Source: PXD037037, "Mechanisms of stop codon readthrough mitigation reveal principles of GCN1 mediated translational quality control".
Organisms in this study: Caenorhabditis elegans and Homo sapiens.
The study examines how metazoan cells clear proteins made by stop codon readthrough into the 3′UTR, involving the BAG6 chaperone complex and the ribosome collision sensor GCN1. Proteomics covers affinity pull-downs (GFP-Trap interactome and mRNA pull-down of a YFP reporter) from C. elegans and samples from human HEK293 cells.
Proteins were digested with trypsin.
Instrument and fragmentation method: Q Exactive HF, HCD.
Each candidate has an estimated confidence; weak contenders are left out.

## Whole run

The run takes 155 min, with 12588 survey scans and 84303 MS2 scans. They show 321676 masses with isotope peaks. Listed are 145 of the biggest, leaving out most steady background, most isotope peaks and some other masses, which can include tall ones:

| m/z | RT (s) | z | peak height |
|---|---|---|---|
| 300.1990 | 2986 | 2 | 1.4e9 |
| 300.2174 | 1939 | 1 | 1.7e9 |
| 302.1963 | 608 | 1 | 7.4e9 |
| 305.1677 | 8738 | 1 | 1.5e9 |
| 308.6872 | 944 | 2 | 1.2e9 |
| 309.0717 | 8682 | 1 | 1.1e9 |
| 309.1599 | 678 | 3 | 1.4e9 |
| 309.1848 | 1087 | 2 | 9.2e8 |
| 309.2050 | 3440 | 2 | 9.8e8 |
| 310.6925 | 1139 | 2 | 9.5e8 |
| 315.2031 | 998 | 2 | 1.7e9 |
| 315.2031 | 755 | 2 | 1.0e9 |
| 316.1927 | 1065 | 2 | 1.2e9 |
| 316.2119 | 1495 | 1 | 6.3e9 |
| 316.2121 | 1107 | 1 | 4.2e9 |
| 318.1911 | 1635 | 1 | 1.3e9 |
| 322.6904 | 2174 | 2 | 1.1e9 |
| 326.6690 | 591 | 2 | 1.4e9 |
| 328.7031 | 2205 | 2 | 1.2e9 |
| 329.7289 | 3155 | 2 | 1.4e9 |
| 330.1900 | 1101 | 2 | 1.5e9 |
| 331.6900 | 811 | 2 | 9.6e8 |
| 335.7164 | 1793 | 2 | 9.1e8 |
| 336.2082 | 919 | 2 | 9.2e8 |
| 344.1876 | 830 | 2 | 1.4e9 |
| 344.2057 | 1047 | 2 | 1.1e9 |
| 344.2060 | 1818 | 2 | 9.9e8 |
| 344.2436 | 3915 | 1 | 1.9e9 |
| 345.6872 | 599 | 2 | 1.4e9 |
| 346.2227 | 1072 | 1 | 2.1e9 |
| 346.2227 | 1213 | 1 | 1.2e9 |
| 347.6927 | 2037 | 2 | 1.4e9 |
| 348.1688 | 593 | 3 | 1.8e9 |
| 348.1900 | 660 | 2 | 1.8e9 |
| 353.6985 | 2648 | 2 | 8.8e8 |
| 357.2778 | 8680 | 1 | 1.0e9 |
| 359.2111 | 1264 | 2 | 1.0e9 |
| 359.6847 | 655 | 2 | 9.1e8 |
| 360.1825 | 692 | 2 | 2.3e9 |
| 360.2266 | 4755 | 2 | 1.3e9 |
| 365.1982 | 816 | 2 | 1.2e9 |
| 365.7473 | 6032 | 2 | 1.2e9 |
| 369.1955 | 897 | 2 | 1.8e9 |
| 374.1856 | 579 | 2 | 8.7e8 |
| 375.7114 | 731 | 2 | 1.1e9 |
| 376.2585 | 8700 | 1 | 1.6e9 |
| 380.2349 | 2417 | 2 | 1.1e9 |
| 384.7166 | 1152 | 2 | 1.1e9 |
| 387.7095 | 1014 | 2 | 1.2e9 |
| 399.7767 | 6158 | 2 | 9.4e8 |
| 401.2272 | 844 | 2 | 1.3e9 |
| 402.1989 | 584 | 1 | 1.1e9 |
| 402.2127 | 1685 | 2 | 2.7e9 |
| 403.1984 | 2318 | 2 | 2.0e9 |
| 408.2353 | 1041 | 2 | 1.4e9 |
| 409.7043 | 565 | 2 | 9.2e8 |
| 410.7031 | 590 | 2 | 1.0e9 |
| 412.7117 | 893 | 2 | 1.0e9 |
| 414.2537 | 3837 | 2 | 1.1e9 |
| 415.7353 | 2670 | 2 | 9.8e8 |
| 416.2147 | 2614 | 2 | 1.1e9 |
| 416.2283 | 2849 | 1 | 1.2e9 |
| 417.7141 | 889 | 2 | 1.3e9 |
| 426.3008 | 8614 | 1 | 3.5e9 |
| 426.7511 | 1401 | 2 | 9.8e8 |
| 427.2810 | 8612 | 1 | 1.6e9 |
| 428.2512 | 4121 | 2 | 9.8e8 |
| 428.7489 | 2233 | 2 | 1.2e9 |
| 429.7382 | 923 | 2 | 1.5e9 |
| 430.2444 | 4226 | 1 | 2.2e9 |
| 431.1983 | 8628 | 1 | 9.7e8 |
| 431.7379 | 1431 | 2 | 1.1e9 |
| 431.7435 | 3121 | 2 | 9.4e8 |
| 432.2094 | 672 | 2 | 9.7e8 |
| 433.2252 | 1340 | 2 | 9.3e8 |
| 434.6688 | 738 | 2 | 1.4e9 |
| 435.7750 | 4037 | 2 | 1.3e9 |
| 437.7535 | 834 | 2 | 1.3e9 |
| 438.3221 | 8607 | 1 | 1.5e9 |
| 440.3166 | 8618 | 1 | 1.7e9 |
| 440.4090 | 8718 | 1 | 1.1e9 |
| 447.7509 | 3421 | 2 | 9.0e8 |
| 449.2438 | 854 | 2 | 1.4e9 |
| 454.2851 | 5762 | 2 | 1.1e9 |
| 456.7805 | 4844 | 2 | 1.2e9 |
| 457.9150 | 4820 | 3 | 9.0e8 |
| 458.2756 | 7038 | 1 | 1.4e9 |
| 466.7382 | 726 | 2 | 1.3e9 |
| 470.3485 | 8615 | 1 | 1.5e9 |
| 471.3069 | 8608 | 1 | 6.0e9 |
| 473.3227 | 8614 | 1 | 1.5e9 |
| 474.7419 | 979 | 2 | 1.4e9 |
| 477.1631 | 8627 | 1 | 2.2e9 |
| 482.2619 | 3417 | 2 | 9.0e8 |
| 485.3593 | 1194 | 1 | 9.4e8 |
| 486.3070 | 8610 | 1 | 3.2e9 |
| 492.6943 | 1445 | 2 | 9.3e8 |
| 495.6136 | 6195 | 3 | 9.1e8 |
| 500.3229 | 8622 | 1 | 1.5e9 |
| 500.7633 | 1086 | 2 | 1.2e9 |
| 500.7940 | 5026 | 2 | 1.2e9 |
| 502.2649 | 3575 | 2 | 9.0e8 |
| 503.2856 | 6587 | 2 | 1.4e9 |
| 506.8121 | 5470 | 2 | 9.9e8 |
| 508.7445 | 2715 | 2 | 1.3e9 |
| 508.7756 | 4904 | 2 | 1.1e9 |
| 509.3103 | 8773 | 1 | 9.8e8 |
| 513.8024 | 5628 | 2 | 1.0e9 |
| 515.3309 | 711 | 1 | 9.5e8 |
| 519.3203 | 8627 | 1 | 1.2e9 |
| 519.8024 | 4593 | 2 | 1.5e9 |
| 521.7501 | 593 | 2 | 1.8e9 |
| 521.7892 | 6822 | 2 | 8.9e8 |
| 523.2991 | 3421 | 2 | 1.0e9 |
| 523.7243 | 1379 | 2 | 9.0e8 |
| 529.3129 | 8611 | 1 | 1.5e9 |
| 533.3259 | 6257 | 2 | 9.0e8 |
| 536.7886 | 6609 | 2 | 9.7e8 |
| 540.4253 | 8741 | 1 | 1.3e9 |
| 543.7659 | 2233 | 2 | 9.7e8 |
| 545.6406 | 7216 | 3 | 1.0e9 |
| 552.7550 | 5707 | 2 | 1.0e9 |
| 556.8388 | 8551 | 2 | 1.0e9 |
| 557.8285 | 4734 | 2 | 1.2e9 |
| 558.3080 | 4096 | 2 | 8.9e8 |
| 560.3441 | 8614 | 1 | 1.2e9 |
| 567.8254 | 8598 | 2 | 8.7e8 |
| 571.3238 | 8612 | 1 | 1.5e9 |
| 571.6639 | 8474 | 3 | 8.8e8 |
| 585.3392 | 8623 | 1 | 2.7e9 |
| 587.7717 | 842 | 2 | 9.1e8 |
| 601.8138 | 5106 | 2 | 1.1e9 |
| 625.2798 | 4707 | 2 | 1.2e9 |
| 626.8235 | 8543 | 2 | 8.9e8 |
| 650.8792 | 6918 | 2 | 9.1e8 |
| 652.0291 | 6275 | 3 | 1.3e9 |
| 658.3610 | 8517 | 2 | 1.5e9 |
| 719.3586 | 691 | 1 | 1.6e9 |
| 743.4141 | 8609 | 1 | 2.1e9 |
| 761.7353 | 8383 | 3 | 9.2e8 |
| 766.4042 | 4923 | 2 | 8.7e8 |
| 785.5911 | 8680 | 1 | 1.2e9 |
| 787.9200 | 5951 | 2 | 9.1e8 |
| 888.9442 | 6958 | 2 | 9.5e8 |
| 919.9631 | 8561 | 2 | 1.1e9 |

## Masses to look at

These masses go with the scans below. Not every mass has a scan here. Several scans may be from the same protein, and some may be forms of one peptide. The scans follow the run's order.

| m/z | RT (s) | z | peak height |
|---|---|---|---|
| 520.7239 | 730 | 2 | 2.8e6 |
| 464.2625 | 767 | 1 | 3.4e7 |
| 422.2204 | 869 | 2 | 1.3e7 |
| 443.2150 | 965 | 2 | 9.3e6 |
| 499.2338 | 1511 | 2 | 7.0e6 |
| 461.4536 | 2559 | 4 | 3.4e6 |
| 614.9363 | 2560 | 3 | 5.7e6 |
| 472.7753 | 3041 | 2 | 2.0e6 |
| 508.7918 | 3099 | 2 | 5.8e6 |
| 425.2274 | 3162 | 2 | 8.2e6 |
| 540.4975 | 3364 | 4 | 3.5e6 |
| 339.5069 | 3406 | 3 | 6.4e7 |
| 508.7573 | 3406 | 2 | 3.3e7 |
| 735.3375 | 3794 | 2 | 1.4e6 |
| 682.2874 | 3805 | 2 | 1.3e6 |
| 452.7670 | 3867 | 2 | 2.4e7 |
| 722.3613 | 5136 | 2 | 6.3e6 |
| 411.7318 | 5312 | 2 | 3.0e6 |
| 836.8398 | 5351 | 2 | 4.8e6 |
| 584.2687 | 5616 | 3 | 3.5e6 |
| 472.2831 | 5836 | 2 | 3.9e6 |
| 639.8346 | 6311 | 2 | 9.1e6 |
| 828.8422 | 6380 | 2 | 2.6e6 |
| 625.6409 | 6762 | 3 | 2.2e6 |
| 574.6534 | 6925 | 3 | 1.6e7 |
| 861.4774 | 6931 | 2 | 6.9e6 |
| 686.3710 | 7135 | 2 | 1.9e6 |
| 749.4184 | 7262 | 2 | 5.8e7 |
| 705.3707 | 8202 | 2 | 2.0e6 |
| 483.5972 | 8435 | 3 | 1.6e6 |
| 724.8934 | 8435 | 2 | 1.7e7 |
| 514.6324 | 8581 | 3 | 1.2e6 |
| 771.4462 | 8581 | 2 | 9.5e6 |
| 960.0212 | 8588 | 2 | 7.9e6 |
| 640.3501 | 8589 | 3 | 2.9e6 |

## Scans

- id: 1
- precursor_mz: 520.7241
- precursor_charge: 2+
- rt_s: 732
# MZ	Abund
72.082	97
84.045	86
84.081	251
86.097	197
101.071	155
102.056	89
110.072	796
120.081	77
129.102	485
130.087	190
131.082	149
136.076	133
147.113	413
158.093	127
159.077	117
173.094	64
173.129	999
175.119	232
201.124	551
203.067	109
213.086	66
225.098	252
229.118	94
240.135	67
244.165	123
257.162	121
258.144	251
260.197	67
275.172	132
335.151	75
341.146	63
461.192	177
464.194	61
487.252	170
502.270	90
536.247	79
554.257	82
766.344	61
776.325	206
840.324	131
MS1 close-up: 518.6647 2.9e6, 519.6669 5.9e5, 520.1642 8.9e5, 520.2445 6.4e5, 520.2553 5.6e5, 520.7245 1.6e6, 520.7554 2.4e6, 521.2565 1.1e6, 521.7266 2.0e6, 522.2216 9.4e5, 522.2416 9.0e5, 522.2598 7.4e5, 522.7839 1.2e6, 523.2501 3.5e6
Assigned peaks:
a2: 173.13
b2: 201.12
y1-H2O: 129.10
y1: 147.11
Imm-K-NH3: 84.08
y2-H2O: 258.14
y7-CH4SO: 776.33
y1-NH3: 130.09
y8-H2O^2+: 461.19
y7: 840.32
a3: 244.17
Imm-V: 72.08
Imm-E: 102.06
Imm-E-H2O: 84.05
Suggested sequence: TVAADC[Carbamidomethyl]M[Oxidation]EK
Estimated probability: 90%

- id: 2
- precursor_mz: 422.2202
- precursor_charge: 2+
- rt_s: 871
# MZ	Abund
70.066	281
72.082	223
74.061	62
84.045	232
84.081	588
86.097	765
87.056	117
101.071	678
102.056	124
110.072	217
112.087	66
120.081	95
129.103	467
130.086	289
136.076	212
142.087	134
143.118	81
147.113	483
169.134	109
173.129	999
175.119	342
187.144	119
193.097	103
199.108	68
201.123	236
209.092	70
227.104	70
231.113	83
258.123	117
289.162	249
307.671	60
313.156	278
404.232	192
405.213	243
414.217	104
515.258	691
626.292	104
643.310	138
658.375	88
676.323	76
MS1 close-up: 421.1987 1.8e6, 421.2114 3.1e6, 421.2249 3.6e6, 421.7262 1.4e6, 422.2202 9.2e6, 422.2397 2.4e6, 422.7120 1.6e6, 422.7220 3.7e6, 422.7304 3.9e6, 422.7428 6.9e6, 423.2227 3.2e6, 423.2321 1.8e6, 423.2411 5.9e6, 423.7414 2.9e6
Assigned peaks:
a2: 173.13
Imm-L/I: 86.10
y4: 515.26
Imm-Q: 101.07
y1: 175.12
Imm-P: 70.07
y5-H2O^2+: 313.16
y2: 289.16
b2: 201.12
Imm-E-H2O: 84.05
y5: 643.31
Imm-E: 102.06
Imm-N: 87.06
y5-NH3: 626.29
internal PE-H2O: 209.09
internal PE: 227.10
internal PE-CO: 199.11
Imm-R-NH3: 112.09
Suggested sequence: SLQPENR
Estimated probability: 65%

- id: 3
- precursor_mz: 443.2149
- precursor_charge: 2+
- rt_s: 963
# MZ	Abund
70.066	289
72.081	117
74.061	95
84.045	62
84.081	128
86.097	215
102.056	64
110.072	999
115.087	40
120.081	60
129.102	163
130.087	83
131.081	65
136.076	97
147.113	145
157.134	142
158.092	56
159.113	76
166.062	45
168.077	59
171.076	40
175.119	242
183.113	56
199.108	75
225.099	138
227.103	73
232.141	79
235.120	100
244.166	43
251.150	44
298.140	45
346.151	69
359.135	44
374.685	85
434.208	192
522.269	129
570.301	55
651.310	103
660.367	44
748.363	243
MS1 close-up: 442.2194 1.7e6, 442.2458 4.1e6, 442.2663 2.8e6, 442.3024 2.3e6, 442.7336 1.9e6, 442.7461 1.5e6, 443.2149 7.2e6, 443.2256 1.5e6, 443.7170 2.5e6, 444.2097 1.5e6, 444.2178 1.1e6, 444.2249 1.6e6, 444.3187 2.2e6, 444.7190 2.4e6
Assigned peaks:
Imm-H: 110.07
Imm-P: 70.07
y6: 748.36
y1: 175.12
precursor-H2O^2+: 434.21
y4: 522.27
y5: 651.31
b2: 235.12
y6^2+: 374.69
internal PE-CO: 199.11
internal PE: 227.10
b3-H2O: 346.15
Imm-E: 102.06
Imm-E-H2O: 84.05
Imm-F: 120.08
y1-NH3: 158.09
internal PEA: 298.14
Suggested sequence: HPEAFER
Estimated probability: 98%

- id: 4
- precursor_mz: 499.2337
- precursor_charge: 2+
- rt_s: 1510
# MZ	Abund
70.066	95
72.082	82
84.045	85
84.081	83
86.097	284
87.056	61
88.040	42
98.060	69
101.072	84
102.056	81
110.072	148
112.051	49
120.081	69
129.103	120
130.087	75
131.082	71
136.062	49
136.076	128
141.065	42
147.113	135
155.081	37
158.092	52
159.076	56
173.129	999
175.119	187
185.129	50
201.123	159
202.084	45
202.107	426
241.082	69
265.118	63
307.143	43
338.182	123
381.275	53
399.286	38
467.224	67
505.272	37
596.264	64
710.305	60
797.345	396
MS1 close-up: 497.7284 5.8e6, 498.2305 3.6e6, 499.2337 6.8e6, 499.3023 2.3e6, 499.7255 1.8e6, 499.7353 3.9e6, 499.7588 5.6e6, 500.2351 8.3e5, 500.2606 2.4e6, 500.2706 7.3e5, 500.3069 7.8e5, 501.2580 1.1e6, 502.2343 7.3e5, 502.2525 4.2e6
Assigned peaks:
a2: 173.13
y6: 797.35
Imm-L/I: 86.10
y1: 175.12
b2: 201.12
Imm-Y: 136.08
y2: 338.18
Imm-E-H2O: 84.05
Imm-E: 102.06
y3: 467.22
y4: 596.26
Imm-N: 87.06
y5: 710.31
y1-NH3: 158.09
internal SN: 202.08
Suggested sequence: SLSNEEYR
Estimated probability: 99%

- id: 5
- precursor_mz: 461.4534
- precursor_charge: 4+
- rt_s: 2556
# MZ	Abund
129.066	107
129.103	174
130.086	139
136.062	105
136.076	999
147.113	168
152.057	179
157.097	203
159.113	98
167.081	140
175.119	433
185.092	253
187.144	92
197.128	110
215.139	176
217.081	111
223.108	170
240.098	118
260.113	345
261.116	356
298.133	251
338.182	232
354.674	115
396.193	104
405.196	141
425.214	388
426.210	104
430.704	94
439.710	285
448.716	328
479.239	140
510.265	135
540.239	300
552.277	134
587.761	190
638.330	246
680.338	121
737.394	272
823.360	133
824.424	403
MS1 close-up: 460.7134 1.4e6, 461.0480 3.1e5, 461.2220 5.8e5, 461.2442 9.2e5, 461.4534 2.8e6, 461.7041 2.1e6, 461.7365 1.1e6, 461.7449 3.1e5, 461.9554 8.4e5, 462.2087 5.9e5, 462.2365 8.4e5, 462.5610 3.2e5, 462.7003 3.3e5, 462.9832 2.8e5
Assigned peaks:
Imm-Y: 136.08
y1: 175.12
y3: 425.21
b8^2+: 448.72
y4: 540.24
b8-H2O^2+: 439.71
b5^2+: 298.13
y2: 338.18
b10^2+: 587.76
internal IT: 215.14
b7^2+: 405.20
b6^2+: 354.67
internal IT-H2O: 197.13
b7-H2O^2+: 396.19
internal IT-CO: 187.14
Suggested sequence: HADRDITSYDEDSYR
Estimated probability: 99%

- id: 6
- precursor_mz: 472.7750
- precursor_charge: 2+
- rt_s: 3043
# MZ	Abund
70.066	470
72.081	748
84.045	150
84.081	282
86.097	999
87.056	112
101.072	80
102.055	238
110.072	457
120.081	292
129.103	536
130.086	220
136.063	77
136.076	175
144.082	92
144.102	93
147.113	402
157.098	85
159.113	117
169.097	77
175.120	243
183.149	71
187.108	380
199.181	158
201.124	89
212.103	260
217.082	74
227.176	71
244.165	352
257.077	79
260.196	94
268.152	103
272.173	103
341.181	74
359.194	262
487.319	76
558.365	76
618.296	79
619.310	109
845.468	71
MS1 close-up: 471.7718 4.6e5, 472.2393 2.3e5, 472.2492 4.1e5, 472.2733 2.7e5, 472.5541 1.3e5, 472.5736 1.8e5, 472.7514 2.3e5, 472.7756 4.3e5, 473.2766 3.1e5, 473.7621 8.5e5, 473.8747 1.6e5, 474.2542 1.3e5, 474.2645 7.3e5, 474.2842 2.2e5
Assigned peaks:
Imm-L/I: 86.10
Imm-V: 72.08
y1-H2O: 129.10
y1: 147.11
b2: 187.11
y5^2+: 244.17
Imm-K-NH3: 84.08
Imm-E: 102.06
y1-NH3: 130.09
internal LI-CO: 199.18
Imm-E-H2O: 84.05
a2: 159.11
y2: 260.20
b2-H2O: 169.10
y5: 487.32
y6: 558.37
internal SE: 217.08
y9: 845.47
internal LI: 227.18
Suggested sequence: VSEAAGGLIK
Estimated probability: 99%

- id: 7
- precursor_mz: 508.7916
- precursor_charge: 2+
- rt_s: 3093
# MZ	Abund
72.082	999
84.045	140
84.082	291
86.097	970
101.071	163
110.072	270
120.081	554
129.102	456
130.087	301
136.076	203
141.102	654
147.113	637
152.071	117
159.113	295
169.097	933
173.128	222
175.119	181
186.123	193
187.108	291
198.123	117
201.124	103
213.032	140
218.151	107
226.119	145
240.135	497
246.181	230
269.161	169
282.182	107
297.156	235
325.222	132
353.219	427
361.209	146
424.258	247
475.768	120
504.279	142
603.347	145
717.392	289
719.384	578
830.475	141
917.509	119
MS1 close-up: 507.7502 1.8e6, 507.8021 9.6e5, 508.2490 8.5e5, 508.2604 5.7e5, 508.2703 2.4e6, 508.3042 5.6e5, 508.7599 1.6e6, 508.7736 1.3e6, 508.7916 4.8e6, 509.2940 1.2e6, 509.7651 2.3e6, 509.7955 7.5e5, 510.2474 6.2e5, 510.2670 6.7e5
Assigned peaks:
Imm-V: 72.08
Imm-L/I: 86.10
b2-H2O: 169.10
y1: 147.11
y1-H2O: 129.10
y1-NH3: 130.09
a2: 159.11
Imm-K-NH3: 84.08
b2: 187.11
y7: 717.39
y6: 603.35
y5: 504.28
y8: 830.48
y9: 917.51
b3-H2O: 282.18
y2: 218.15
y2-NH3: 201.12
Suggested sequence: VSLNVNATAK
Estimated probability: 99%

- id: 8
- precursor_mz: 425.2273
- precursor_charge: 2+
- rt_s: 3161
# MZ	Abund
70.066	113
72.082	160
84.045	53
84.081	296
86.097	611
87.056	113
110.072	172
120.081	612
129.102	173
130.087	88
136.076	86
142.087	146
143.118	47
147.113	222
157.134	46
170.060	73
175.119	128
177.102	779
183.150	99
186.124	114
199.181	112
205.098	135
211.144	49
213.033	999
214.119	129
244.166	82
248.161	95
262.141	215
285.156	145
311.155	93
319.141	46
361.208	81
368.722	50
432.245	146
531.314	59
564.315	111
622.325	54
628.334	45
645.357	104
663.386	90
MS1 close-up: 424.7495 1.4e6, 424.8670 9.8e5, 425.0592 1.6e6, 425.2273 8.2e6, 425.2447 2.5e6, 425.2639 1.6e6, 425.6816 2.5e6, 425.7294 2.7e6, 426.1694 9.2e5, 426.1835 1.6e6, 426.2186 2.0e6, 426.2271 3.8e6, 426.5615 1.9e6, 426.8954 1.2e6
Assigned peaks:
a2: 177.10
Imm-F: 120.08
Imm-K-NH3: 84.08
y1: 147.11
y2: 262.14
y1-H2O: 129.10
Imm-V: 72.08
y4: 432.25
internal NVA: 285.16
b2: 205.10
Imm-N: 87.06
y6: 645.36
y1-NH3: 130.09
y3: 361.21
y5: 531.31
b3: 319.14
y6-NH3: 628.33
Suggested sequence: GFNVAVDK
Estimated probability: 99%

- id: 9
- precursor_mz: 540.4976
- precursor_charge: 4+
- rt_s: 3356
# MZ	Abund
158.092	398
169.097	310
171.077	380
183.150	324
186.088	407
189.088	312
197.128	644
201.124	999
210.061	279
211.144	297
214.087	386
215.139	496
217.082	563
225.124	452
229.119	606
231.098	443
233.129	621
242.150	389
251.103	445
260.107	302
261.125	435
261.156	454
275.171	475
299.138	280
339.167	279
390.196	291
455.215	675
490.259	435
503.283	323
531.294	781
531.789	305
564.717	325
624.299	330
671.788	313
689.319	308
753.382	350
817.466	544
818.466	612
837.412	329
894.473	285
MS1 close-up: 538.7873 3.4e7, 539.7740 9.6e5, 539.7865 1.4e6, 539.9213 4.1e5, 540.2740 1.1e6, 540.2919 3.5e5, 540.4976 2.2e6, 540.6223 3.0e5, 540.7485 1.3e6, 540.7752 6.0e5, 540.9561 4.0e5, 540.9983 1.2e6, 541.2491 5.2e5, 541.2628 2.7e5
Assigned peaks:
b2: 217.08
y2: 261.16
y9^2+: 564.72
y11^2+: 671.79
a2: 189.09
Suggested sequence: TDIQPYVTIHHNC[Carbamidomethyl]GM[Oxidation]DNK
Estimated probability: 60%

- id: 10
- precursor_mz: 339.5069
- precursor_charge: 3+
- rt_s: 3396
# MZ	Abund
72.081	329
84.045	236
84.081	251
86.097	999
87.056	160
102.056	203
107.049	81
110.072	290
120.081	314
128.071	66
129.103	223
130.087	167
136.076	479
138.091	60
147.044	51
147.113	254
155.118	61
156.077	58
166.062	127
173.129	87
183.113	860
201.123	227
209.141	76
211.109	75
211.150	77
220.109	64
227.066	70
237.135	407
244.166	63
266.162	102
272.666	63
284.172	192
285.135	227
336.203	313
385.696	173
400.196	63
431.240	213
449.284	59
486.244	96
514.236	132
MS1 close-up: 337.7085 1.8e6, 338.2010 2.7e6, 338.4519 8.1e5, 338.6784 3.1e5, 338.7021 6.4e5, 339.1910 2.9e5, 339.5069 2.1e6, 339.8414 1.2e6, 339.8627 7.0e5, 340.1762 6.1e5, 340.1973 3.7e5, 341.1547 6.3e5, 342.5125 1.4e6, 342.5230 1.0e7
Assigned peaks:
Imm-L/I: 86.10
Imm-V: 72.08
Imm-F: 120.08
Imm-H: 110.07
y1: 147.11
Imm-K-NH3: 84.08
Imm-E-H2O: 84.05
internal FH: 285.14
a2: 201.12
y1-H2O: 129.10
y3: 431.24
a1: 102.06
y2: 284.17
y6-H2O^2+: 385.70
y1-NH3: 130.09
y2-H2O: 266.16
b2-H2O: 211.11
y4^2+: 272.67
Suggested sequence: EVEDIFHK
Estimated probability: 99%

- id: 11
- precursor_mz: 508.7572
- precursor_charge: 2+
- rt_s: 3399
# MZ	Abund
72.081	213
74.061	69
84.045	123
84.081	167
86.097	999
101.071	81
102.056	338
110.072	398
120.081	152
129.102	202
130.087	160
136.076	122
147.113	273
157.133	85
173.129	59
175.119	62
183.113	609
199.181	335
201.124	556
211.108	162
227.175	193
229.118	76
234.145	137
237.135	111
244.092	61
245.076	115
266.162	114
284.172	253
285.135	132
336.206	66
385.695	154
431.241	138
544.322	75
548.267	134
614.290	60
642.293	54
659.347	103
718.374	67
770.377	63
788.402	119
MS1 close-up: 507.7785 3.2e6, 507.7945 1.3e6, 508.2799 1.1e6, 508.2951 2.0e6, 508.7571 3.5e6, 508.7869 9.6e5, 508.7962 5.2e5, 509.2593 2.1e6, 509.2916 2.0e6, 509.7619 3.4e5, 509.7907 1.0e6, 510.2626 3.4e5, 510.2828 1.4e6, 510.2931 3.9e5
Same neutral mass as scan 10, in a different charge state and at about the same time. Recurring here: that scan's y1, y2 and y3.
Assigned peaks:
Imm-L/I: 86.10
a2: 201.12
Imm-H: 110.07
a1: 102.06
y1: 147.11
y2: 284.17
Imm-V: 72.08
y1-H2O: 129.10
Imm-K-NH3: 84.08
b2-H2O: 211.11
y1-NH3: 130.09
y6-H2O^2+: 385.70
Imm-F: 120.08
y3: 431.24
internal FH: 285.14
Imm-E-H2O: 84.05
y6: 788.40
internal ED: 245.08
y2-H2O: 266.16
y5: 659.35
b2: 229.12
y4: 544.32
y6-H2O: 770.38
Suggested sequence: EVEDIFHK
Estimated probability: 99%

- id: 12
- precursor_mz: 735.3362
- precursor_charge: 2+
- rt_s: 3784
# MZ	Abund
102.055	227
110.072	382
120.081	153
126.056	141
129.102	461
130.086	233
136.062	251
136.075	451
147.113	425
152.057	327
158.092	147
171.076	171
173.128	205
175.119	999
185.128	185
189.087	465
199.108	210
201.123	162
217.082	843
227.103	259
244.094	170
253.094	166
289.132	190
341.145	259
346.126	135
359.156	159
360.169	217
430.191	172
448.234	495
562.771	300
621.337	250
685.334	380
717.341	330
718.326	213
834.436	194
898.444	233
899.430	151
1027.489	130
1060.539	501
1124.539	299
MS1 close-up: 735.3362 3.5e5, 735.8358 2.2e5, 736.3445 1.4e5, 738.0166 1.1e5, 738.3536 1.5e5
Assigned peaks:
y1: 175.12
b2: 217.08
y9-CH4SO: 1060.54
a2: 189.09
Imm-Y: 136.08
y5: 685.33
y9^2+: 562.77
y9: 1124.54
internal PEN: 341.15
y5-CH4SO: 621.34
y7: 898.44
Imm-E: 102.06
y1-NH3: 158.09
b3: 346.13
y8: 1027.49
Suggested sequence: SEEPENVYM[Oxidation]TVR
Estimated probability: 99%

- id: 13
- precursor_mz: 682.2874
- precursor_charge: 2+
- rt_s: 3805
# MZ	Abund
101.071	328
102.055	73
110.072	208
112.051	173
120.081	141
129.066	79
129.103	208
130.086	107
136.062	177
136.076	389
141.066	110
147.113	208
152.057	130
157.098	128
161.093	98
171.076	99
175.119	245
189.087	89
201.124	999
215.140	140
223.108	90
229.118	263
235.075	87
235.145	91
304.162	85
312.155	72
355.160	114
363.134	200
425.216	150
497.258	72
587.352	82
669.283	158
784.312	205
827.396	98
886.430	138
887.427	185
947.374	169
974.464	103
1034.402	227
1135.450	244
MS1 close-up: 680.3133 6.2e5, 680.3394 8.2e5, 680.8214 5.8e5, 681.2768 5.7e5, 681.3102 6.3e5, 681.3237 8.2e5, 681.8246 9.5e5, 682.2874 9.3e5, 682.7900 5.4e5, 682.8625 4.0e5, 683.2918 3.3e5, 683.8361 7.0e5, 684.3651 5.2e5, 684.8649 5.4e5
Assigned peaks:
a2: 201.12
Imm-Y: 136.08
b2: 229.12
y1: 175.12
y9: 1135.45
y8: 1034.40
y6: 784.31
y7: 947.37
y5: 669.28
y3: 425.22
internal IT: 215.14
internal TS-H2O: 171.08
internal TS-CO: 161.09
internal TS: 189.09
Imm-E: 102.06
b3-H2O: 312.16
Suggested sequence: DITSYDEDSYR
Estimated probability: 99%

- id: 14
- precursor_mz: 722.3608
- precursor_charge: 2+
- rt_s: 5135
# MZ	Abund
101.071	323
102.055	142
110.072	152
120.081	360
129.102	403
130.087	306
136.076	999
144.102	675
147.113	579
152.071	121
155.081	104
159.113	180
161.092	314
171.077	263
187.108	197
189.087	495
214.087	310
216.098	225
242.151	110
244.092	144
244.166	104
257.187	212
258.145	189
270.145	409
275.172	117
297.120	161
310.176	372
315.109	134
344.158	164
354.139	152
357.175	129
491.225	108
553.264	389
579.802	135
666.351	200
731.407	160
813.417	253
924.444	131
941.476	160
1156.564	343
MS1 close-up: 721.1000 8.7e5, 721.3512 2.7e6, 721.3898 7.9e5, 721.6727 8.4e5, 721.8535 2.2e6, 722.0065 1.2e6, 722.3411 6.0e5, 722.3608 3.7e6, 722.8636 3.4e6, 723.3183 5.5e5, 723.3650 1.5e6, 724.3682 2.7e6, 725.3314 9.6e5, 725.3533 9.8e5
Assigned peaks:
Imm-Y: 136.08
y1: 147.11
b2: 189.09
b3-H2O: 270.15
y1-H2O: 129.10
y4: 553.26
y2: 310.18
Imm-F: 120.08
y9: 1156.56
Imm-Q: 101.07
a2: 161.09
y1-NH3: 130.09
b2-H2O: 171.08
y6: 813.42
internal SQ: 216.10
y5: 666.35
internal SV: 187.11
internal SV-CO: 159.11
internal SQQ: 344.16
y7: 941.48
internal NE: 244.09
Imm-E: 102.06
y7-NH3: 924.44
b4-H2O: 357.18
internal SQQF: 491.23
Suggested sequence: TSVSQQFINEYK
Estimated probability: 99%

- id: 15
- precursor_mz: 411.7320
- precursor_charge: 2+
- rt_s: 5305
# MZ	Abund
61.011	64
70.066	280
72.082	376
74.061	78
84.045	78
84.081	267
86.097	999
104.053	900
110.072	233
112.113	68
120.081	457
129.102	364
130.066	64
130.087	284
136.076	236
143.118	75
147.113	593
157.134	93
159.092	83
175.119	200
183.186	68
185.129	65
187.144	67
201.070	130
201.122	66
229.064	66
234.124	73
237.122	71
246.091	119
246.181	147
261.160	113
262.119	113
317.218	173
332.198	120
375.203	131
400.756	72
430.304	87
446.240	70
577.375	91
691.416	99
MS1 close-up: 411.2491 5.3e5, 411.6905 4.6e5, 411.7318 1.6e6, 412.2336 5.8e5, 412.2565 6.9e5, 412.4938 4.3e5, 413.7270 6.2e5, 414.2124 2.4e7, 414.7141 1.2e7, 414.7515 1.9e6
Assigned peaks:
Imm-L/I: 86.10
Imm-M: 104.05
y1: 147.11
Imm-F: 120.08
Imm-V: 72.08
y1-H2O: 129.10
y1-NH3: 130.09
Imm-K-NH3: 84.08
y3: 317.22
y2: 246.18
internal NFL: 375.20
internal FLA: 332.20
b2: 246.09
internal NF: 262.12
internal FL: 261.16
y6: 691.42
internal LA-CO: 157.13
y5: 577.38
y4: 430.30
internal NF-CO: 234.12
internal NFLA: 446.24
b2-NH3: 229.06
internal LA: 185.13
Suggested sequence: MNFLAVK
Estimated probability: 99%

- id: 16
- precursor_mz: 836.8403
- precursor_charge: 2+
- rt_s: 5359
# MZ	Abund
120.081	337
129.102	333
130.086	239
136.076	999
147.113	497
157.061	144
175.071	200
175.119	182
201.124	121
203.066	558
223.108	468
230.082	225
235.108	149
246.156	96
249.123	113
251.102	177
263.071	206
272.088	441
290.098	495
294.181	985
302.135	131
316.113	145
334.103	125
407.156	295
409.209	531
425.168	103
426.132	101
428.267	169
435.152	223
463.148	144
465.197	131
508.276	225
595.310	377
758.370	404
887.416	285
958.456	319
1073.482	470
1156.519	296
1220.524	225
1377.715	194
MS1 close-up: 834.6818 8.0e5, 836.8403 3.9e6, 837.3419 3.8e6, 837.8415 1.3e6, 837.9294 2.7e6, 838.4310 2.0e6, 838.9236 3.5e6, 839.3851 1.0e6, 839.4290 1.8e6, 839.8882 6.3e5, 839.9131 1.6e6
Assigned peaks:
Imm-Y: 136.08
y2: 294.18
b2: 203.07
y3: 409.21
y1: 147.11
b3: 290.10
y9: 1073.48
internal SY-CO: 223.11
b3-H2O: 272.09
y6: 758.37
y5: 595.31
Imm-F: 120.08
y1-H2O: 129.10
y8: 958.46
y10-CH4SO: 1156.52
y7: 887.42
y1-NH3: 130.09
y10: 1220.52
y4: 508.28
b4-H2O: 435.15
internal M[Oxidation]D: 263.07
a2: 175.07
internal SY: 251.10
internal DAE: 316.11
internal M[Oxidation]DAE: 463.15
internal SVD: 302.14
internal YSVD: 465.20
internal YM[Oxidation]D: 426.13
Suggested sequence: SDSYM[Oxidation]DAEYSVDFK
Estimated probability: 99%

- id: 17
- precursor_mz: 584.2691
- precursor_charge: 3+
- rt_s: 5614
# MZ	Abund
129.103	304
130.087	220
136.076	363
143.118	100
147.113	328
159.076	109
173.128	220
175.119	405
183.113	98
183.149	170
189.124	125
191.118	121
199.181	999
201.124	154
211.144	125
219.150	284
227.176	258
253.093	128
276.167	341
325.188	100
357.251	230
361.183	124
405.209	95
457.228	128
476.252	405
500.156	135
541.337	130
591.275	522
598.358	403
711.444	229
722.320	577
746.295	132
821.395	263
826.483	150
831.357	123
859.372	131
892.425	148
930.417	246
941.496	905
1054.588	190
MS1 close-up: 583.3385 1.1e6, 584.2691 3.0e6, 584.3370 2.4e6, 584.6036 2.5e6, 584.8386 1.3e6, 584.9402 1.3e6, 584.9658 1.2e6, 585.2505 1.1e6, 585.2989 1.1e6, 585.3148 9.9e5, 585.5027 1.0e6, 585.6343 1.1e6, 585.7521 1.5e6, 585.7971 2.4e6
Assigned peaks:
y6: 722.32
y5: 591.28
y4: 476.25
y1: 175.12
y2: 276.17
a2: 219.15
y7: 821.40
b8: 930.42
y8: 892.43
internal SC[Carbamidomethyl]HD: 500.16
b6: 746.30
b7: 859.37
y3: 405.21
Suggested sequence: VFSC[Carbamidomethyl]HDLAVMDAETR
Estimated probability: 99%

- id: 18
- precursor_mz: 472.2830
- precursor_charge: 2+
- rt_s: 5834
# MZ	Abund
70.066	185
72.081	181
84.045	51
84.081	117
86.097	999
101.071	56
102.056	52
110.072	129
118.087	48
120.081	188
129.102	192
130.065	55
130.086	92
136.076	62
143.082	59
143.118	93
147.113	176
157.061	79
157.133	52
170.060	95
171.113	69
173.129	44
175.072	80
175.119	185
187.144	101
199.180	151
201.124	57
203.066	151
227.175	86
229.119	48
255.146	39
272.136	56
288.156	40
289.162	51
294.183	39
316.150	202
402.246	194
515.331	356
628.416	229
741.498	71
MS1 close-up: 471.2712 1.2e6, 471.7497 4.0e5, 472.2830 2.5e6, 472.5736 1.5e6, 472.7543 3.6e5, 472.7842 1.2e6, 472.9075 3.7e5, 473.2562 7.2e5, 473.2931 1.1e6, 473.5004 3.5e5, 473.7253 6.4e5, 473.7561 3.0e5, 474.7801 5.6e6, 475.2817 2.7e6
Assigned peaks:
Imm-L/I: 86.10
y4: 515.33
y5: 628.42
b3: 316.15
y3: 402.25
y1: 175.12
internal LL-CO: 199.18
b2: 203.07
internal LL: 227.18
a2: 175.07
y6: 741.50
internal DL-CO: 201.12
y2-NH3: 272.14
y2: 289.16
internal DL: 229.12
a3: 288.16
Suggested sequence: SDLLILNR
Estimated probability: 95%

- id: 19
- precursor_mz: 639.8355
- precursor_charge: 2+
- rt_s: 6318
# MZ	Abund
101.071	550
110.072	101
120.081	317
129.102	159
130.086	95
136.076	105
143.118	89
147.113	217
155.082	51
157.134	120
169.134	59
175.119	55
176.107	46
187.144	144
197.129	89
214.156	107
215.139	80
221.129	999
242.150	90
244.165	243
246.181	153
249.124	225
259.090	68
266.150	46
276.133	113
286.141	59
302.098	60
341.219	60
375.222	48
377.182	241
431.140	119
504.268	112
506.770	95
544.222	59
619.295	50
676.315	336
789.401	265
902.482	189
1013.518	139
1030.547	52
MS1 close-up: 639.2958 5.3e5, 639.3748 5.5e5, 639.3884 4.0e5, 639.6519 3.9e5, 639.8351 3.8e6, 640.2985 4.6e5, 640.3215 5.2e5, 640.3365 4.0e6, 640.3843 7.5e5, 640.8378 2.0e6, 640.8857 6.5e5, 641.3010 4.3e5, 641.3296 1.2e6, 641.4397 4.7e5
Assigned peaks:
a2: 221.13
Imm-Q: 101.07
y6: 676.32
Imm-F: 120.08
y7: 789.40
b3: 377.18
b2: 249.12
y1: 147.11
y8: 902.48
y1-H2O: 129.10
y2: 246.18
y9-NH3: 1013.52
internal GDEE: 431.14
internal FQ: 276.13
y4: 504.27
internal QL-CO: 214.16
y9-H2O^2+: 506.77
y1-NH3: 130.09
internal QL: 242.15
internal GDE: 302.10
internal LGD: 286.14
y9: 1030.55
y5: 619.30
y3: 375.22
Suggested sequence: TFQLLGDEEVK
Estimated probability: 99%

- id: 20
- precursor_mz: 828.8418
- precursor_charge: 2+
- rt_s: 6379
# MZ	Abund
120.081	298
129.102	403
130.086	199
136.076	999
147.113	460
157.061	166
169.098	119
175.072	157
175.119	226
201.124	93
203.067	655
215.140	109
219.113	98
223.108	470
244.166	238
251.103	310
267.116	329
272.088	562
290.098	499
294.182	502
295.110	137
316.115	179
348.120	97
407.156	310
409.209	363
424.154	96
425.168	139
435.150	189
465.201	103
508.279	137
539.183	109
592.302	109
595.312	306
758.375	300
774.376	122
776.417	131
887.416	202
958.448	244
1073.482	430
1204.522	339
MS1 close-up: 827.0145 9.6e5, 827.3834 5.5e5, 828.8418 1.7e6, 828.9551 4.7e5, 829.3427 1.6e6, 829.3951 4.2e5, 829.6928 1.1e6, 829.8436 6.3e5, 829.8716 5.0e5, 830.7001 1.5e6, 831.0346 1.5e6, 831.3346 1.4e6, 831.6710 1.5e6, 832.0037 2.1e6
Relative to scan 16, the neutral mass is about 16.00 Da lighter. Recurring here: that scan's y2, y3, y4, y5, y6, y7, y8 and y9. Shifted by that mass: that scan's y10 to 1204.52.
Assigned peaks:
Imm-Y: 136.08
b2: 203.07
b3-H2O: 272.09
y2: 294.18
b3: 290.10
internal SY-CO: 223.11
y1: 147.11
y9: 1073.48
y1-H2O: 129.10
y3: 409.21
y10: 1204.52
internal YM-CO: 267.12
internal SY: 251.10
y5: 595.31
y6: 758.38
Imm-F: 120.08
y8: 958.45
y7: 887.42
y1-NH3: 130.09
b4-H2O: 435.15
internal DAE: 316.12
a2: 175.07
y4: 508.28
internal YM: 295.11
internal YSVD: 465.20
Suggested sequence: SDSYMDAEYSVDFK
Estimated probability: 99%

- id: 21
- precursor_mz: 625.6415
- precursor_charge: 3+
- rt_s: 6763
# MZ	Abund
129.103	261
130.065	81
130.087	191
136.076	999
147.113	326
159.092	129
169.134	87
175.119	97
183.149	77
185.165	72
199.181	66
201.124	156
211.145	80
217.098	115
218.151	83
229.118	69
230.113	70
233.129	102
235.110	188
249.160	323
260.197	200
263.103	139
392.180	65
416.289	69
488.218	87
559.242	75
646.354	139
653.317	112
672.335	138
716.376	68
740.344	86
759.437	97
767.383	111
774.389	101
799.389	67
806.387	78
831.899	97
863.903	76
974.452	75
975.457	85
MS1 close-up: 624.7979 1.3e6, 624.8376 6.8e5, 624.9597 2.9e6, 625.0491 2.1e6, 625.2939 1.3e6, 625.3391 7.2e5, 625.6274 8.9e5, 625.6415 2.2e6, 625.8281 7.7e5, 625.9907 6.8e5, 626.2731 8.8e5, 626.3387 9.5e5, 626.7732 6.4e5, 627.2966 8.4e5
Assigned peaks:
Imm-Y: 136.08
y1: 147.11
a2: 249.16
y1-H2O: 129.10
y1-NH3: 130.09
y2-NH3: 201.12
y13-CH4SO^2+: 767.38
y2: 218.15
y13^2+: 799.39
b3: 392.18
Suggested sequence: YLDLFDTNREEIM[Oxidation]AK via the M+1 peak
Estimated probability: 70%

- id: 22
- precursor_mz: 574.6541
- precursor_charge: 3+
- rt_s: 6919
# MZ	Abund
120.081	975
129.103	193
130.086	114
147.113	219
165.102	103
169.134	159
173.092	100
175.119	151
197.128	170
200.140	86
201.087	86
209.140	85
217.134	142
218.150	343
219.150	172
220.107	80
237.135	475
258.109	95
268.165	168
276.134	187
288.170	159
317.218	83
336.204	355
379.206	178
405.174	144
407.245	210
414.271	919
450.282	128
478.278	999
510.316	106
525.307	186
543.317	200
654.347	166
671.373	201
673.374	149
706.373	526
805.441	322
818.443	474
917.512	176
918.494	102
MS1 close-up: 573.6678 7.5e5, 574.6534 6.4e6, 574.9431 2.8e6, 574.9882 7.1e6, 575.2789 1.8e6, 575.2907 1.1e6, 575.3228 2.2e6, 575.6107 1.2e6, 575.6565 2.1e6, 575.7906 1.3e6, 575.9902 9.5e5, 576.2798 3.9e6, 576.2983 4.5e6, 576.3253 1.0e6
Assigned peaks:
b5: 478.28
Imm-F: 120.08
y4: 414.27
b7: 706.37
b2: 237.14
y7: 818.44
b3: 336.20
y2: 218.15
b8: 805.44
y1: 147.11
b4: 407.25
y6: 671.37
y5: 543.32
y1-H2O: 129.10
internal FQ: 276.13
y5-H2O: 525.31
y8: 917.51
internal PV: 197.13
internal PVA: 268.17
y6-NH3: 654.35
internal PV-CO: 169.13
b6^2+: 288.17
internal FQE: 405.17
a5: 450.28
y1-NH3: 130.09
internal QE: 258.11
y2-H2O: 200.14
a2: 209.14
y3: 317.22
Suggested sequence: VHVAAPMVVFQEPVAK
Estimated probability: 99%

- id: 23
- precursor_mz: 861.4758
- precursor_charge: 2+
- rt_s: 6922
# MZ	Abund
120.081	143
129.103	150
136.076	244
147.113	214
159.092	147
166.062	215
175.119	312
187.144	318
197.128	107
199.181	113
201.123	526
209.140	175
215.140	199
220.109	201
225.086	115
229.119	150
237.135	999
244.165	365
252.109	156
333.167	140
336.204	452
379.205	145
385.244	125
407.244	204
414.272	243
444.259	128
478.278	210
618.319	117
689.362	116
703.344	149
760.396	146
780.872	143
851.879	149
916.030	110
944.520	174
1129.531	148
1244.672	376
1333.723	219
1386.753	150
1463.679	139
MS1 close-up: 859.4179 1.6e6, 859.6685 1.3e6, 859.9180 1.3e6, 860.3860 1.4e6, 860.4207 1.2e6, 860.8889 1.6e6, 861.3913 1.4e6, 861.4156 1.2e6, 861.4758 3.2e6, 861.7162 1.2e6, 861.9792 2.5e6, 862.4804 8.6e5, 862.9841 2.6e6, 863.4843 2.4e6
Same neutral mass as scan 22, at another charge and at about the same time. The peaks in common include scan 22's b2, b3, b4, b5, y1 and y4.
Assigned peaks:
b2: 237.14
y2-NH3: 201.12
b3: 336.20
y11: 1244.67
y4: 414.27
y1: 147.11
b5: 478.28
b4: 407.24
a2: 209.14
y1-H2O: 129.10
y13: 1386.75
Imm-F: 120.08
internal PV: 197.13
Suggested sequence: VHVAAPMVVFQEPVAK
Estimated probability: 90%

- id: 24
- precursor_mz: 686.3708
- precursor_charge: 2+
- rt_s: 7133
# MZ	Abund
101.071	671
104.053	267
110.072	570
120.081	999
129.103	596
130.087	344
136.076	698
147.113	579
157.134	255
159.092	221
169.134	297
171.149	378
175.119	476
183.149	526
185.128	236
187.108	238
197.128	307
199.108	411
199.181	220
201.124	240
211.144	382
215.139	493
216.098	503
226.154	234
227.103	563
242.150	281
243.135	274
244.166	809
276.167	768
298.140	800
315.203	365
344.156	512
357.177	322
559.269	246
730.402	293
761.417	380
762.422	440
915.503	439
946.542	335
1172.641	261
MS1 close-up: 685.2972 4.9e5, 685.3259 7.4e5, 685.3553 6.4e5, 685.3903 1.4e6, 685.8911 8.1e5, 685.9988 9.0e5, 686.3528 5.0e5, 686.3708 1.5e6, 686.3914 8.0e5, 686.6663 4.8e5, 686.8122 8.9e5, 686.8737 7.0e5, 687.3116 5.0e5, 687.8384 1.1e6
Assigned peaks:
y2: 244.17
Imm-Q: 101.07
y1-H2O: 129.10
y1: 147.11
b3: 344.16
b2: 216.10
y8: 915.50
y3: 315.20
y1-NH3: 130.09
internal LDQ: 357.18
Imm-M: 104.05
y2-H2O: 226.15
Suggested sequence: TNQILDQIMAPK
Estimated probability: 99%

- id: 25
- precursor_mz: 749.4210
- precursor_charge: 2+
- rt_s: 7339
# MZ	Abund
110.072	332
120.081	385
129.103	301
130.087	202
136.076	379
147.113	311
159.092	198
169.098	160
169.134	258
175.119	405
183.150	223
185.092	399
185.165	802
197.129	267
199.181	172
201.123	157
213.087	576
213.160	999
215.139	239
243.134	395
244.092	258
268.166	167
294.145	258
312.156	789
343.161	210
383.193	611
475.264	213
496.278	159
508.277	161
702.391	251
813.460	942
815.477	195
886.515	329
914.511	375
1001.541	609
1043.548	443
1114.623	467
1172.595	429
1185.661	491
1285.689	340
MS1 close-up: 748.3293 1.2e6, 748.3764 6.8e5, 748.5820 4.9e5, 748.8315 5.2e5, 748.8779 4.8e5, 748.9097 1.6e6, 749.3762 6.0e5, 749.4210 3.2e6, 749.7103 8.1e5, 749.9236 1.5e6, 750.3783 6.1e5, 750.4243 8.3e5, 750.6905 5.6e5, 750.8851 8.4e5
Assigned peaks:
b2: 213.16
y7: 813.46
a2: 185.17
y9: 1043.55
y10: 1172.60
y1: 175.12
y8: 914.51
y11: 1285.69
Suggested sequence: VLLEETPNLLNSR
Estimated probability: 99%

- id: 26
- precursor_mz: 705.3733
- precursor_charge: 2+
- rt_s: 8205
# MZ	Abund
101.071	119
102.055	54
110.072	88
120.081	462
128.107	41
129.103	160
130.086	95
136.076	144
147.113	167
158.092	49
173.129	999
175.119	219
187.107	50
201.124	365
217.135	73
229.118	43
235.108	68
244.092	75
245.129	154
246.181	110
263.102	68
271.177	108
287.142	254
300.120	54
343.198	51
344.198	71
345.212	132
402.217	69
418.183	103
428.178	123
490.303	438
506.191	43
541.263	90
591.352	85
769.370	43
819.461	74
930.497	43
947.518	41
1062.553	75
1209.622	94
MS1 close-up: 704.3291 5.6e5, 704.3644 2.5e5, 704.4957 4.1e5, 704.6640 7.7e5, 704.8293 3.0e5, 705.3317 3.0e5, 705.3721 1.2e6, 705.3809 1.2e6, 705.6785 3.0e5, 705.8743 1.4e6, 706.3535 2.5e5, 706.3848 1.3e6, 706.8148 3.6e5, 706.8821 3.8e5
Assigned peaks:
a2: 173.13
Imm-F: 120.08
y4: 490.30
b2: 201.12
y1: 147.11
y1-H2O: 129.10
internal PF: 245.13
Imm-Q: 101.07
y2: 246.18
y1-NH3: 130.09
y10: 1209.62
y5: 591.35
y9: 1062.55
internal DQ: 244.09
y7: 819.46
internal PF-CO: 217.14
internal PFV: 344.20
internal FD-CO: 235.11
internal FD: 263.10
internal DL: 229.12
y8-NH3: 930.50
internal FDQD: 506.19
y8: 947.52
Suggested sequence: TVFDQDLTPFVK
Estimated probability: 99%

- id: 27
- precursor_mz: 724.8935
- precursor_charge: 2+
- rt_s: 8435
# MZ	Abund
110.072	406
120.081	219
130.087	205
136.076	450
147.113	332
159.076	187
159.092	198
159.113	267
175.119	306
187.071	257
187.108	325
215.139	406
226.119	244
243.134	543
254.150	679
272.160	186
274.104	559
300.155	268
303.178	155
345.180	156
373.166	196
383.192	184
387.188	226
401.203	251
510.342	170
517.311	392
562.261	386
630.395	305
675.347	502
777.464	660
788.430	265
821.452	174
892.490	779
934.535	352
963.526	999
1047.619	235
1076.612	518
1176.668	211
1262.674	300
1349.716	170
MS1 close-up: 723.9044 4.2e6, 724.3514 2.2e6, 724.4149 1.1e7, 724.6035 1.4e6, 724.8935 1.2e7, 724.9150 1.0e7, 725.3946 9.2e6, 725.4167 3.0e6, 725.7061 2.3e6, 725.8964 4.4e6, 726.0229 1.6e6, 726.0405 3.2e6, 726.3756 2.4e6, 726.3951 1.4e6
Assigned peaks:
y8: 963.53
y7: 892.49
y6: 777.46
internal SGE: 274.10
internal EL: 243.13
y9: 1076.61
internal LT: 215.14
y4: 517.31
b2: 187.11
y1: 175.12
y5: 630.40
y11: 1262.67
internal GEL: 300.16
a2: 159.11
internal GE: 187.07
b3-H2O: 226.12
internal SGEL: 387.19
Imm-F: 120.08
internal GE-CO: 159.08
y12: 1349.72
y2: 303.18
Suggested sequence: VSGELADFLTIQR
Estimated probability: 99%

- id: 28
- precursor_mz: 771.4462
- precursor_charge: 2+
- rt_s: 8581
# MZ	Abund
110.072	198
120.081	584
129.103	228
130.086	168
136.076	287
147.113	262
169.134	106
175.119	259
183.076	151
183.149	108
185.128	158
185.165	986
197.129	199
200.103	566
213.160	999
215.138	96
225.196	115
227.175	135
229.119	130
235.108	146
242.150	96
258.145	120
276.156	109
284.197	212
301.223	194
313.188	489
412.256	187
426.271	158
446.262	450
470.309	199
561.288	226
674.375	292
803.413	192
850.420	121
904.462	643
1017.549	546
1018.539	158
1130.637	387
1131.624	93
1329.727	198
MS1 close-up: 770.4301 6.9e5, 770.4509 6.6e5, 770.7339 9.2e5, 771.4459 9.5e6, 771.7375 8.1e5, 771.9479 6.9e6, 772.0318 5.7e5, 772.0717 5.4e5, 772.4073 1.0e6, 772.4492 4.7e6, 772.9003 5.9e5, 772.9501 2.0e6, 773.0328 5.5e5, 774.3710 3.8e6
Assigned peaks:
b2: 213.16
a2: 185.17
y8: 904.46
internal AQ: 200.10
y9: 1017.55
internal LAQ: 313.19
y4: 446.26
y10: 1130.64
y6: 674.38
y1: 147.11
y1-H2O: 129.10
y5: 561.29
b3: 284.20
internal LT-H2O: 197.13
y12: 1329.73
y7: 803.41
b4: 412.26
y1-NH3: 130.09
internal LA: 185.13
internal LAQL: 426.27
internal LL: 227.18
internal LD: 229.12
y2-H2O: 258.15
y2: 276.16
internal LT: 215.14
internal QL: 242.15
Suggested sequence: VLAQLLTELDGLEK
Estimated probability: 99%

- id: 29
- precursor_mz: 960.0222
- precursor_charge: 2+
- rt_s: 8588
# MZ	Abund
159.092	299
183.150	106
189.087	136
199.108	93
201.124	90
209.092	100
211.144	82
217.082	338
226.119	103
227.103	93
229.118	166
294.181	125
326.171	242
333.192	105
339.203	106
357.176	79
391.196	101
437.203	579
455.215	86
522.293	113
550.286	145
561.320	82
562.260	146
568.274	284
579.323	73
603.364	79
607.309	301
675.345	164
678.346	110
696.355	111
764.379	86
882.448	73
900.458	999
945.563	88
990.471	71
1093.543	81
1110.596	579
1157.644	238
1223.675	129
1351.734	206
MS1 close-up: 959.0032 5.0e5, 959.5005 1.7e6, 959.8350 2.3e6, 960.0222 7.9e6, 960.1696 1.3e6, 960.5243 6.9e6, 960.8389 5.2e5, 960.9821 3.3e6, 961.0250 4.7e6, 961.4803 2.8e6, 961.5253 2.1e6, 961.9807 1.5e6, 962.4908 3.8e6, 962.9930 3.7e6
Assigned peaks:
y8: 900.46
b4-H2O: 437.20
y10: 1110.60
b6-H2O: 607.31
Imm-W: 159.09
internal PQLGGD: 568.27
internal PID: 326.17
y13: 1351.73
internal ID: 229.12
y6: 675.35
y5: 562.26
b5-H2O: 550.29
y11: 1223.68
b7: 696.36
b7-H2O: 678.35
internal IPQ: 339.20
internal PI-CO: 183.15
y2: 333.19
internal PQ: 226.12
b2-H2O: 209.09
b2: 227.10
a2: 199.11
internal ID-CO: 201.12
b4: 455.22
internal PI: 211.14
internal DIGA: 357.18
y8-H2O: 882.45
Suggested sequence: EPIDIGALPIPQLGGDWK
Estimated probability: 99%

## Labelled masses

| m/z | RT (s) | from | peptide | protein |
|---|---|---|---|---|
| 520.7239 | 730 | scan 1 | TVAADC[Carbamidomethyl]M[Oxidation]EK | czw-1 |
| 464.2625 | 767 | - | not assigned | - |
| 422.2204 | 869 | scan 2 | SLQPENR (uncertain) | irg-2, if the peptide is right |
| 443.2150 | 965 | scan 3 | HPEAFER | cdc-48.3 |
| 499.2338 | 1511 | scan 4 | SLSNEEYR | dnj-29 |
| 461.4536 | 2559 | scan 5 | HADRDITSYDEDSYR | Aggrecan core protein (H2KZS2) |
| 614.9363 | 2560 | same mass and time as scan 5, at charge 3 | HADRDITSYDEDSYR | Aggrecan core protein (H2KZS2) |
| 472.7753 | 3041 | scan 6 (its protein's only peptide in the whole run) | VSEAAGGLIK | bpnt-1 (rests on one peptide) |
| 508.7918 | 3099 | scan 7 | VSLNVNATAK | czw-1 |
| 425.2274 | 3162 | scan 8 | GFNVAVDK | cdc-48.3 |
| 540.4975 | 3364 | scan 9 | TDIQPYVTIHHNC[Carbamidomethyl]GM[Oxidation]DNK (uncertain) | ttr-48, if the peptide is right |
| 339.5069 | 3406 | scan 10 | EVEDIFHK | rsp-3 |
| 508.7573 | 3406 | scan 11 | EVEDIFHK | rsp-3 |
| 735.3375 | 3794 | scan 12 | SEEPENVYM[Oxidation]TVR | ANK_REP_REGION domain-containing protein (Q95QI6) |
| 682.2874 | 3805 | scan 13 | DITSYDEDSYR | Aggrecan core protein (H2KZS2) |
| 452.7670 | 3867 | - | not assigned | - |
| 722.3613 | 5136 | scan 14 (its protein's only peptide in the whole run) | TSVSQQFINEYK | mrps-23 (rests on one peptide) |
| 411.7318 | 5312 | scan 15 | MNFLAVK | cdc-48.3 |
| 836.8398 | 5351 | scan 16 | SDSYM[Oxidation]DAEYSVDFK | dnj-29 |
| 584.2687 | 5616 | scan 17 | VFSC[Carbamidomethyl]HDLAVMDAETR | dnj-29 |
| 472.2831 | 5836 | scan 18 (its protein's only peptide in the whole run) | SDLLILNR | rcor-1 (rests on one peptide) |
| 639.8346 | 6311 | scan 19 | TFQLLGDEEVK | Lipid scramblase CLPTM1L (Q95QB1) |
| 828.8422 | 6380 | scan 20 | SDSYMDAEYSVDFK | dnj-29 |
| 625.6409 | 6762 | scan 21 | YLDLFDTNREEIM[Oxidation]AK via the M+1 peak (uncertain) | lin-38, if the peptide is right |
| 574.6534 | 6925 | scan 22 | VHVAAPMVVFQEPVAK | Lipid scramblase CLPTM1L (Q95QB1) |
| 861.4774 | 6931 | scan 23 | VHVAAPMVVFQEPVAK | Lipid scramblase CLPTM1L (Q95QB1) |
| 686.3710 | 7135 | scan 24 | TNQILDQIMAPK | cku-80 |
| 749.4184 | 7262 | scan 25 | VLLEETPNLLNSR | ANK_REP_REGION domain-containing protein (Q95QI6) |
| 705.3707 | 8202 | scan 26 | TVFDQDLTPFVK | irg-2 |
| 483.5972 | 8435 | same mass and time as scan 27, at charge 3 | VSGELADFLTIQR | Lipid scramblase CLPTM1L (Q95QB1) |
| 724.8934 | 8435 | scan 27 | VSGELADFLTIQR | Lipid scramblase CLPTM1L (Q95QB1) |
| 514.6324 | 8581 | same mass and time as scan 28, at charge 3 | VLAQLLTELDGLEK | cdc-48.3 |
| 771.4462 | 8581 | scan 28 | VLAQLLTELDGLEK | cdc-48.3 |
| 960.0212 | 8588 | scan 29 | EPIDIGALPIPQLGGDWK | dct-18 |
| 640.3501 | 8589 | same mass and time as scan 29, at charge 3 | EPIDIGALPIPQLGGDWK | dct-18 |

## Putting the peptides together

- Scans 1 and 7: 2 peptides of Centromere/kinetochore protein zw10 homolog (czw-1, Q19642). These scans cover residues 35-44 and 567-575 of its 778 residues.
- Scans 3, 8, 15 and 28: 4 peptides of ATPase family protein 2 homolog (cdc-48.3, Q21222). These scans cover residues 51-58, 481-487, 519-525 and 580-593 of its 724 residues.
- Scans 4, 16, 17 and 20: 3 peptides of J domain-containing protein (dnj-29, Q9U1V9). These scans cover residues 403-417, 423-430 and 698-711 of its 752 residues.
- Scans 5 and 13: 2 peptides of Aggrecan core protein (CELE_T23E7.2, H2KZS2). These scans cover residues 603-617 of its 988 residues.
- Scans 12 and 25: 2 peptides of ANK_REP_REGION domain-containing protein (CELE_F26F4.12, Q95QI6). These scans cover residues 84-96 and 178-189 of its 231 residues.
- Scans 19, 22, 23 and 27: 3 peptides of Lipid scramblase CLPTM1L (CELE_T13H5.8, Q95QB1). These scans cover residues 128-154 and 195-207 of its 566 residues.